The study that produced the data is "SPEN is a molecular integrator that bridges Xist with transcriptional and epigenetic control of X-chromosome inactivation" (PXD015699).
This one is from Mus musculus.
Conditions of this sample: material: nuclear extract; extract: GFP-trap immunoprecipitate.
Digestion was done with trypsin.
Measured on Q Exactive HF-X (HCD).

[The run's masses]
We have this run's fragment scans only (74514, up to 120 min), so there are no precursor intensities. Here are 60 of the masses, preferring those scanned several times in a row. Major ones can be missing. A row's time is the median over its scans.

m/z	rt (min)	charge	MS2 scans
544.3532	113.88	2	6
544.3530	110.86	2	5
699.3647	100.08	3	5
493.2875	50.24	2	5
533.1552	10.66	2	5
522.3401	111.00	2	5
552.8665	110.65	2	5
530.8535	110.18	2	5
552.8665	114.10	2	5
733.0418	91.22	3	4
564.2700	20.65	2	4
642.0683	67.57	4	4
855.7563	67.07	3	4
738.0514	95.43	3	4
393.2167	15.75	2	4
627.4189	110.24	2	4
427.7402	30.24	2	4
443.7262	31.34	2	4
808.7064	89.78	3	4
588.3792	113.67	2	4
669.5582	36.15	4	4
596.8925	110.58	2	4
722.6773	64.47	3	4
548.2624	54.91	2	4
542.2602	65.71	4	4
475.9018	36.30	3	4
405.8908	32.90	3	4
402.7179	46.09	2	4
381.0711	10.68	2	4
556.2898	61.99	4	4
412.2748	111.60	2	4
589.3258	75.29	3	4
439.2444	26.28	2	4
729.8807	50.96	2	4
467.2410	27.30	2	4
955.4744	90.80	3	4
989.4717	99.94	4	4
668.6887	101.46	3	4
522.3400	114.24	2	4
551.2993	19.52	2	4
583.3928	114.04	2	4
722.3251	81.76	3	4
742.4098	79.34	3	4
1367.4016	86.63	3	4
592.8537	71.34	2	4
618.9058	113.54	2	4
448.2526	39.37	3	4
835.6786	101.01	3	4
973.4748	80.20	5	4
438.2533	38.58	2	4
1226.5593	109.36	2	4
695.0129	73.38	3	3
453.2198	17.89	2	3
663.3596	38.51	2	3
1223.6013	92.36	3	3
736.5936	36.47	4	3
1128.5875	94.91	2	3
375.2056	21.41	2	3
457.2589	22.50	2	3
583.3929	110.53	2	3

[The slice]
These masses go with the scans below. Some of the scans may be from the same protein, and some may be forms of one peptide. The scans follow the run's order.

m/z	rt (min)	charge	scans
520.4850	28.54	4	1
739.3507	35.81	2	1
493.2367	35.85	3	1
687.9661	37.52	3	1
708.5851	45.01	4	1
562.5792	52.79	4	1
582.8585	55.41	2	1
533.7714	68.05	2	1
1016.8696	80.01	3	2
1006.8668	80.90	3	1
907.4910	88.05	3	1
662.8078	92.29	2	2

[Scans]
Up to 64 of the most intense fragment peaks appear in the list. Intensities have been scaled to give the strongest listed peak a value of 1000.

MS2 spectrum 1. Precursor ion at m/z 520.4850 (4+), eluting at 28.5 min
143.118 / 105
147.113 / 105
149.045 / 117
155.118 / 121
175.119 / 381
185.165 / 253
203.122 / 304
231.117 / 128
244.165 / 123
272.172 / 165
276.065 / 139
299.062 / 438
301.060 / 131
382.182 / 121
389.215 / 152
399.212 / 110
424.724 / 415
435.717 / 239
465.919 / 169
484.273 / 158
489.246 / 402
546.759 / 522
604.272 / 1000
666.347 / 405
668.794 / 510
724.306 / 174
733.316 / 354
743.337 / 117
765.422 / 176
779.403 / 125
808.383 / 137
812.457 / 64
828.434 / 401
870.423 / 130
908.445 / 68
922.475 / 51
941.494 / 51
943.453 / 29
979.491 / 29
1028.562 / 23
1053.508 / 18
Annotation: y1 (175.12), b3-NH3 (382.18), b3 (399.21), y7 2+ (424.72), y8 2+ (489.25), y9 2+ (546.76), y10 2+ (604.27), y11 2+ (668.79), y12-H2O 2+ (724.31), y12 2+ (733.32), b6 (743.34)
Proposed sequence: QRNTNEEDDEVREAMSR
Probability: 99%
Not ruled out: nothing close
From: Double-strand break repair protein MRE11 (Mre11, Q61216)

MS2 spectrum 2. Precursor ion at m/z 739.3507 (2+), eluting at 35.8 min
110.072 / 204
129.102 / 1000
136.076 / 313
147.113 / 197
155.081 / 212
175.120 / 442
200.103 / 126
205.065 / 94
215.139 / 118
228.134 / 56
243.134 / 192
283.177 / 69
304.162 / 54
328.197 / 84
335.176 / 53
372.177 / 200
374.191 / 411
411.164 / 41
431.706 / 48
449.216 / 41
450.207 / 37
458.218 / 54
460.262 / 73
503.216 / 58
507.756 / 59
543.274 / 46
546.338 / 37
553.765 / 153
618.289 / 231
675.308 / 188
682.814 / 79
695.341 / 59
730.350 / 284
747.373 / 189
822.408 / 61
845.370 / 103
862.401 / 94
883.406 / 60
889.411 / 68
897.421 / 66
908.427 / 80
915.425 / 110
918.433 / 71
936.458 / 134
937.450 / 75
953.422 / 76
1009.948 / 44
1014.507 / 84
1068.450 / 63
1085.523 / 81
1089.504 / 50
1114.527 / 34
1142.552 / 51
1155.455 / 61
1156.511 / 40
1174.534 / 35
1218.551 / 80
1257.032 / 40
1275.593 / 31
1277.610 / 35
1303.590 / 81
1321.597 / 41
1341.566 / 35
Annotation: y1 (175.12), a2 (215.14), b2 (243.13), y2 (304.16), b3 (372.18), y6 2+ (374.19), y7 2+ (431.71), y3 (460.26), b4 (503.22), y9 2+ (553.77), y10 2+ (618.29), y11 2+ (682.81), prec-H2O 2+ (730.35), y6 (747.37), y7-NH3 (845.37), y7 (862.40), b8 (889.41), y9-NH3 (1089.50), b10 (1174.53), y10-NH3 (1218.55), a11 (1275.59), b11 (1303.59)
Proposed sequence: IEEMLDSAERER
Probability: 99%
Not ruled out: nothing close
From: Double-strand break repair protein MRE11 (Mre11, Q61216)

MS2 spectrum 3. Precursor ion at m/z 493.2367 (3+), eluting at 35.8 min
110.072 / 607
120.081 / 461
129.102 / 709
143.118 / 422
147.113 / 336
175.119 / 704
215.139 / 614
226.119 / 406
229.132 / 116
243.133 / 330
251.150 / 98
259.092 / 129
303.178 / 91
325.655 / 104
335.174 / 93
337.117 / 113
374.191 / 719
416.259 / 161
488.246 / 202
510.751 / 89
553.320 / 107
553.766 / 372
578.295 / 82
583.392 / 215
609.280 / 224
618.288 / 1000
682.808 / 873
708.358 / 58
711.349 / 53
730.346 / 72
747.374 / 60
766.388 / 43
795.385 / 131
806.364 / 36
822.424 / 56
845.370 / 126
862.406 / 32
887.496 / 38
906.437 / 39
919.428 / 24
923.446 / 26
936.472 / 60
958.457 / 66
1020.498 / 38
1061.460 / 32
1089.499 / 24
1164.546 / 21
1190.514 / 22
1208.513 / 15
The same neutral mass as scan 2, at another charge and at about the same time. Shared peaks include that scan's b2, y1, y6, y6 2+, y7, y9 2+, y10 2+ and y11 2+.
Annotation: y1 (175.12), a2 (215.14), b2 (243.13), internal-EE (259.09), y6 2+ (374.19), y8 2+ (488.25), y9 2+ (553.77), y10-H2O 2+ (609.28), y10 2+ (618.29), y11 2+ (682.81), y6-NH3 (730.35), y6 (747.37), y7-NH3 (845.37), y7 (862.41), y8-NH3 (958.46), y9-NH3 (1089.50)
Proposed sequence: IEEMLDSAERER
Probability: 99%
Not ruled out: nothing close
From: Double-strand break repair protein MRE11 (Mre11, Q61216)

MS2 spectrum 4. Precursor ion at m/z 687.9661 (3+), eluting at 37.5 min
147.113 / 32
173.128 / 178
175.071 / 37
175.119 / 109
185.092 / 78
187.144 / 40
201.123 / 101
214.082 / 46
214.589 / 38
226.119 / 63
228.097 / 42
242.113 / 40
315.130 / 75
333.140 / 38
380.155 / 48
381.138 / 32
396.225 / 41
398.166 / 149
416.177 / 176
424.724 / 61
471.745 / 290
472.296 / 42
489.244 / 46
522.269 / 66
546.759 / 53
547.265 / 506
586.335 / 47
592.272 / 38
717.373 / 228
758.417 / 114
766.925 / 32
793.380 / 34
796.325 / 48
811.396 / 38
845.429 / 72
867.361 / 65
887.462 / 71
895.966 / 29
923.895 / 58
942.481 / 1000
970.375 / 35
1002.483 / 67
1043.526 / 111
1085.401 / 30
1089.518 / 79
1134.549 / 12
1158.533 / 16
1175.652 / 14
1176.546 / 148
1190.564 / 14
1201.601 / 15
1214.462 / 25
Relative to scan 1, the neutral mass is about 17.03 Da lighter. Shared peaks include scan 1's y1, y7 2+, y8 2+ and y9 2+.
Annotation: y1 (175.12), y7 2+ (424.72), y8 2+ (489.24), y9 2+ (546.76), b8 (970.38), b9 (1085.40), b10 (1214.46)
Proposed sequence: [Gln->pyro-Glu]-QRNTNEEDDEVREAMSR
Probability: 90%
Not ruled out: nothing close
From: Double-strand break repair protein MRE11 (Mre11, Q61216)

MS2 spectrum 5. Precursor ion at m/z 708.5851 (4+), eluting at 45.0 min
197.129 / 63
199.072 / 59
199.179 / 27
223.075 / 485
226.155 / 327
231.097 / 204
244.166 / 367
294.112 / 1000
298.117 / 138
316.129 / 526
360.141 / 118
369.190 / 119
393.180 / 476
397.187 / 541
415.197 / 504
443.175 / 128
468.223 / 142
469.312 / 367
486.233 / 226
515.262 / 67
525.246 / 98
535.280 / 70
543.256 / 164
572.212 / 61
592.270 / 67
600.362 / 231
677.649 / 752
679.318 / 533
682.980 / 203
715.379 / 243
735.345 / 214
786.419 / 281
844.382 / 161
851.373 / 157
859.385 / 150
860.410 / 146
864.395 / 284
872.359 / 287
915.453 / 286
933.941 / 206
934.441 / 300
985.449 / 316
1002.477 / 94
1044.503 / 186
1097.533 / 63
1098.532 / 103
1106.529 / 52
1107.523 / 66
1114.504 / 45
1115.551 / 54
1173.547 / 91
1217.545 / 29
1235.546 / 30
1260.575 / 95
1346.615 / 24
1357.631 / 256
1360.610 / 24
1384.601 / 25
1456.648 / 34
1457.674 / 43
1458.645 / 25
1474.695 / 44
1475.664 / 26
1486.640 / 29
Annotation: y2-H2O (226.16), y2 (244.17), internal-TEE (360.14), internal-EEPS (443.18), y4 (469.31), y5 (600.36), y12 2+ (679.32), y6 (715.38), y7 (786.42), b8-NH3 (872.36), y8 (915.45), b9-NH3 (985.45), b9 (1002.48), y9 (1044.50), b10-H2O (1097.53), b10-NH3 (1098.53), b10 (1115.55), y10 (1173.55), y11 (1260.58), y12 (1357.63), b13-NH3 (1457.67), b13 (1474.70)
Proposed sequence: QADSETKEIITEEPSEEEADMPKPK
Probability: 99%
Not ruled out: nothing close
From: Nucleolar RNA helicase 2 (Ddx21, Q9JIK5)

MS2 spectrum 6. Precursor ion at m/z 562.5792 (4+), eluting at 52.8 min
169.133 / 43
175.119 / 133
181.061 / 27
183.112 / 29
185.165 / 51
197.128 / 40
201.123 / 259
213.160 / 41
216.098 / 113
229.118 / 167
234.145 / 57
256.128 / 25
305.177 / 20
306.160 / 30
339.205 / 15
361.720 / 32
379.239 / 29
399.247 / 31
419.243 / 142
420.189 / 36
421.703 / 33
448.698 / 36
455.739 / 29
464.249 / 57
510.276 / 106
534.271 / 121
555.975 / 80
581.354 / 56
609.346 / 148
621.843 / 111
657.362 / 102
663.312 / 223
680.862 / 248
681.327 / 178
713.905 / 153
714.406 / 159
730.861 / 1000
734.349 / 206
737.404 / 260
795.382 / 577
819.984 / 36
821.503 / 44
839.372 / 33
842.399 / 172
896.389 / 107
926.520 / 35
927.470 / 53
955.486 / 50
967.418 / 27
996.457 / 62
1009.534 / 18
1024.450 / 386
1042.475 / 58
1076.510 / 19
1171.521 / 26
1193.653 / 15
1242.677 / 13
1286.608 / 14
Annotation: y2 (234.15), b6 2+ (305.18), b7 2+ (361.72), b5 (510.28), a6 (581.35), b6 (609.35), y11 2+ (621.84), y12 2+ (657.36), y13 2+ (713.91), y13 2+ isotope (714.41), y15 2+ (819.98), b8 (821.50), y11 (1242.68)
Proposed sequence: GRAPQVLVLAPTRELANQVSK
Probability: 90%
Not ruled out: nothing close
From: Nucleolar RNA helicase 2 (Ddx21, Q9JIK5)

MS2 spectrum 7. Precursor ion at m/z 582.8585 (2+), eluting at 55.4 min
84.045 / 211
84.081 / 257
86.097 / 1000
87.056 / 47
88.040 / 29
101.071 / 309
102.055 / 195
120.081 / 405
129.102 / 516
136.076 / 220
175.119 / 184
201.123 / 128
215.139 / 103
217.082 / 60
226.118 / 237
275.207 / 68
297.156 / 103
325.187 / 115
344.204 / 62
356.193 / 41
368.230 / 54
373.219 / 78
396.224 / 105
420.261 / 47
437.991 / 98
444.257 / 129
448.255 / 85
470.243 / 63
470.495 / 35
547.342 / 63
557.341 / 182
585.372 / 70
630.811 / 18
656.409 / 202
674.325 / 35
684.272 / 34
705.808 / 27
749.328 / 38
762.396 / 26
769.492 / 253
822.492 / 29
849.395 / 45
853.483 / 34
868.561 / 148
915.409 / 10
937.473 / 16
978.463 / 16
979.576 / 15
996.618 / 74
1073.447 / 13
Annotation: imm(Q-NH3) (84.05), imm(L/I) (86.10), imm(Q) (101.07), y1 (175.12), internal-PQ (226.12), b3 (297.16), internal-PQV (325.19), y3-NH3 (356.19), a4 (368.23), y3 (373.22), b4 (396.22), y4 (444.26), y10 2+ (547.34), y5 (557.34), y6 (656.41), y7 (769.49), y8 (868.56), y9 (996.62)
Proposed sequence: APQVLVLAPTR
Probability: 99%
Not ruled out: nothing close
From: Nucleolar RNA helicase 2 (Ddx21, Q9JIK5)

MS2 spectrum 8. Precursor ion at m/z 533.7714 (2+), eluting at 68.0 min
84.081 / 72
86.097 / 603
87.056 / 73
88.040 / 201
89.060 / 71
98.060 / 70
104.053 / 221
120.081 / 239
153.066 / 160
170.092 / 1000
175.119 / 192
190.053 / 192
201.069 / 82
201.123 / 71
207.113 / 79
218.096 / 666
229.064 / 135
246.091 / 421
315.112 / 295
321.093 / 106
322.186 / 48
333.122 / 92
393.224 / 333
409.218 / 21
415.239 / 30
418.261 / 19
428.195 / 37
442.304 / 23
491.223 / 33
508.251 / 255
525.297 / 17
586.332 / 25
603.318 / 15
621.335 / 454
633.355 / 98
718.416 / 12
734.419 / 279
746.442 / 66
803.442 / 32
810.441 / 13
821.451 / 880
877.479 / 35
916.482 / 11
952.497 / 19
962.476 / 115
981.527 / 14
Annotation: imm(L/I) (86.10), a1 (87.06), imm(D) (88.04), imm(M) (104.05), imm(F) (120.08), y1 (175.12), internal-SI (201.12), a2 (218.10), b2-NH3 (229.06), b2 (246.09), b3-H2O (315.11), y2 (322.19), b3 (333.12), y3 (393.22), b4-H2O (428.20), y4-NH3 (491.22), y4 (508.25), y5 (621.34), y6 (734.42), y7-H2O (803.44), y7 (821.45), y8 (952.50)
Proposed sequence: NMSIIDAFR
Probability: 99%
Not ruled out: nothing close
From: Double-strand break repair protein MRE11 (Mre11, Q61216)

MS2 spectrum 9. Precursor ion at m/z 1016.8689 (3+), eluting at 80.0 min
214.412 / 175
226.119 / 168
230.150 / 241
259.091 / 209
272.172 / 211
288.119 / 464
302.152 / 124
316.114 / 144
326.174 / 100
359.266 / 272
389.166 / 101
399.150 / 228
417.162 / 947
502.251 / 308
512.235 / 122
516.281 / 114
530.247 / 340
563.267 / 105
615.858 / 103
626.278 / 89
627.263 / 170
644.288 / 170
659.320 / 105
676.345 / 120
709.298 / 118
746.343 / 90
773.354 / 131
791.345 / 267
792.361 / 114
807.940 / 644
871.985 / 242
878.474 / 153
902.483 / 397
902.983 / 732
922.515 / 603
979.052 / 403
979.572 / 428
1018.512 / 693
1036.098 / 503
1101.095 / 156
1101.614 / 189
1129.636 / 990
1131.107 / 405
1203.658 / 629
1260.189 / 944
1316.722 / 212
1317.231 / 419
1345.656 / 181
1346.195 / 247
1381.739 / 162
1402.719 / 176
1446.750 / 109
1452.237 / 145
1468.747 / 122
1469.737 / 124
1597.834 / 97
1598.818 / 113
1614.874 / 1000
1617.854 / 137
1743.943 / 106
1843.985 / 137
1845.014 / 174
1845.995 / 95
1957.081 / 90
Annotation: internal-EE (259.09), b3 (288.12), internal-GML (302.15), internal-GEE (316.11), y3 (359.27), a4 (389.17), b4-H2O (399.15), b4 (417.16), a5 (502.25), b5-H2O (512.24), b5 (530.25), b6-H2O (626.28), b6-NH3 (627.26), b6 (644.29), b7-H2O (773.35), b7 (791.35), y16 2+ (871.99), y17 2+ (922.52), y18 2+ (979.05), y20 2+ (1101.10), y21 2+ (1129.64), y23 2+ (1260.19), y24 2+ (1316.72), y24 2+ isotope (1317.23), b25 2+ (1345.66), y17 (1843.99), y18 (1957.08)
Proposed sequence: TGEEINFGMLITK[Methyl]P[Oxidation]ASEGATLRVEDLVK
Probability: 40%
Not ruled out: nothing close
From: Double-strand break repair protein MRE11 (Mre11, Q61216), if the peptide is right

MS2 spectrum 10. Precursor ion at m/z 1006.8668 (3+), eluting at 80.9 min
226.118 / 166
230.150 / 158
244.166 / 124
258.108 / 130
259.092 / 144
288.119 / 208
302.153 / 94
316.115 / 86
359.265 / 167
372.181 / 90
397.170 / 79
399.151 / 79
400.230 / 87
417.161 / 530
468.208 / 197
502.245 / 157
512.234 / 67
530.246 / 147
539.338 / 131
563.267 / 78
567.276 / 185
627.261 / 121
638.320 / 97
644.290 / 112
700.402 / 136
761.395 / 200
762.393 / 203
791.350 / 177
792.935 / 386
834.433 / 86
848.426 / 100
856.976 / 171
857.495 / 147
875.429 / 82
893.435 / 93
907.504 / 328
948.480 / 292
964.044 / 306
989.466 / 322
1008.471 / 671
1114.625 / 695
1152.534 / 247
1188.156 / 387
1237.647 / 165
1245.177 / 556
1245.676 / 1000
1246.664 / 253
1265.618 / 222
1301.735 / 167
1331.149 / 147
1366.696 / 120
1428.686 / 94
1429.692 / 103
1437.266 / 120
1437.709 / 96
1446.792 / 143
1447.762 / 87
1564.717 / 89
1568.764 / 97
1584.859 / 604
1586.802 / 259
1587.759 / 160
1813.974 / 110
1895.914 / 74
Annotation: internal-TK (230.15), internal-EGA (258.11), internal-EE (259.09), b3 (288.12), internal-GML (302.15), internal-GEE (316.12), y3 (359.27), b4-H2O (399.15), b4 (417.16), b5-H2O (512.23), b5 (530.25), b6-NH3 (627.26), b6 (644.29), b7 (791.35), y15 2+ (792.94), y16 2+ (856.98), y17 2+ (907.50), y18 2+ (964.04), y21 2+ (1114.63), y22 2+ (1188.16), y23 2+ (1245.18), y23 2+ isotope (1245.68), y24 2+ (1301.74), y15 (1584.86)
Proposed sequence: TGEEINFGMLITKPASEGATLRVEDLVK
Probability: 90%
Not ruled out: nothing close
From: Double-strand break repair protein MRE11 (Mre11, Q61216)

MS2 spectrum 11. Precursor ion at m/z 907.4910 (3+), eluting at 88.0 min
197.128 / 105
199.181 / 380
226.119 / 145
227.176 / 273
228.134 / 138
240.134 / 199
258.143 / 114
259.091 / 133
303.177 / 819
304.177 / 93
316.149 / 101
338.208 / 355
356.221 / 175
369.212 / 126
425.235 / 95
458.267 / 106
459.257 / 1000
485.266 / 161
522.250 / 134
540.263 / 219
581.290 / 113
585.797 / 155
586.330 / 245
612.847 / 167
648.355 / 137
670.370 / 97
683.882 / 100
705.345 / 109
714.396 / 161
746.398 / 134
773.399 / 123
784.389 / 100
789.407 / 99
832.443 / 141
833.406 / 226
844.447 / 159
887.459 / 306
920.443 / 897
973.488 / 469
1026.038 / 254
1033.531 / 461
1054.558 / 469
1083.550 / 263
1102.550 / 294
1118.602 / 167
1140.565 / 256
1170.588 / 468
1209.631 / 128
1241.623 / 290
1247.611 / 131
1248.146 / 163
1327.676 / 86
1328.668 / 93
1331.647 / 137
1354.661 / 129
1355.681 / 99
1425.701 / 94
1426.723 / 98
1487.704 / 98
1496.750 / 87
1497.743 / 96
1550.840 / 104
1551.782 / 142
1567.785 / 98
Annotation: a2 (199.18), b2 (227.18), internal-GAV (228.13), internal-EK-H2O (240.13), internal-EK (258.14), internal-EE (259.09), y2 (303.18), b3-H2O (338.21), b3 (356.22), b4 (485.27), y11 2+ (585.80), b12 2+ (612.85), b13 2+ (648.36), b6 (670.37), b14 2+ (683.88), y6 (705.35), y17-NH3 2+ (832.44), y8 (833.41), y9 (920.44), y21 2+ (1026.04), y10 (1033.53), y22 2+ (1054.56), y23 2+ (1118.60), y11 (1170.59), b25 2+ (1209.63), y12 (1241.62)
Proposed sequence: LIEEKGAVEALAAALAHISGATSVDQR
Probability: 99%
Not ruled out: nothing close
From: Nucleolar RNA helicase 2 (Ddx21, Q9JIK5)
Likely interfering peptide: QLLSDYGPPSLGYTQGTGNSQVPQSK (3+), giving y4 (459.26), y8 (887.46), y11 (1102.55), y13 (1331.65)

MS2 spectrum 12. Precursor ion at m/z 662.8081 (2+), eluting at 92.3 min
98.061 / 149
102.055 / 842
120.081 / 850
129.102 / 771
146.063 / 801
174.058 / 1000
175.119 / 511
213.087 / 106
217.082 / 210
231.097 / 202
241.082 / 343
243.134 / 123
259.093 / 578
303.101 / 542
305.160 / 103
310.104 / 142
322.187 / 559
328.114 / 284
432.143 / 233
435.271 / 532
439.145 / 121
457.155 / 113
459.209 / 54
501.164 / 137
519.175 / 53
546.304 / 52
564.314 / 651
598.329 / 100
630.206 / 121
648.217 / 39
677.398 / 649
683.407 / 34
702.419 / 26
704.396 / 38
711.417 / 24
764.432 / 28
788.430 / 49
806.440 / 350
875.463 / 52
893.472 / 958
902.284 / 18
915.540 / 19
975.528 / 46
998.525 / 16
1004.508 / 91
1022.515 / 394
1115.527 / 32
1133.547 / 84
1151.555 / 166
Annotation: imm(E) (102.06), imm(F) (120.08), a1 (146.06), b1 (174.06), y1 (175.12), internal-ES (217.08), internal-EE-CO (231.10), internal-EE-H2O (241.08), internal-EL (243.13), internal-EE (259.09), b2 (303.10), y2-NH3 (305.16), y2 (322.19), b3 (432.14), y3 (435.27), internal-ESEL (459.21), b4-H2O (501.16), b4 (519.18), y4-H2O (546.30), y4 (564.31), b5-H2O (630.21), b5 (648.22), y5 (677.40), y6-H2O (788.43), y6 (806.44), y7-H2O (875.46), y7 (893.47), y8-H2O (1004.51), y8 (1022.52), y9-H2O (1133.55), y9 (1151.56)
Proposed sequence: [Acetyl]-MEESELEIFR
Probability: 99%
Not ruled out: nothing close
From: F-box only protein 15 (Fbxo15, Q3TJW2)

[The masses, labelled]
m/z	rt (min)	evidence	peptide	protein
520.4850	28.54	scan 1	QRNTNEEDDEVREAMSR	Mre11
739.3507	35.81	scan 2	IEEMLDSAERER	Mre11
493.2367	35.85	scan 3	IEEMLDSAERER	Mre11
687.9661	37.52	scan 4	[Gln->pyro-Glu]-QRNTNEEDDEVREAMSR	Mre11
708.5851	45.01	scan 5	QADSETKEIITEEPSEEEADMPKPK	Ddx21
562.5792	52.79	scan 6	GRAPQVLVLAPTRELANQVSK	Ddx21
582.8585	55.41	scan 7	APQVLVLAPTR	Ddx21
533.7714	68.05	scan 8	NMSIIDAFR	Mre11
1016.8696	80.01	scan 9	TGEEINFGMLITK[Methyl]P[Oxidation]ASEGATLRVEDLVK (only a guess)	Mre11, if the peptide is right
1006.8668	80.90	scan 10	TGEEINFGMLITKPASEGATLRVEDLVK	Mre11
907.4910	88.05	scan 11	LIEEKGAVEALAAALAHISGATSVDQR	Ddx21
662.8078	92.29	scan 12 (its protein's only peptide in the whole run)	[Acetyl]-MEESELEIFR	Fbxo15 (rests on one peptide)

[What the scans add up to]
- Scans 1, 2, 3, 4, 8 and 10: 4 peptides of Double-strand break repair protein MRE11 (Mre11, Q61216). These scans cover residues 340-351, 408-435, 510-526 and 616-624 of its 706 residues. Scan 9 may belong here too.
- Scans 5, 6, 7 and 11: 4 peptides of Nucleolar RNA helicase 2 (Ddx21, Q9JIK5). These scans cover residues 104-128, 330-350 and 673-699 of its 851 residues.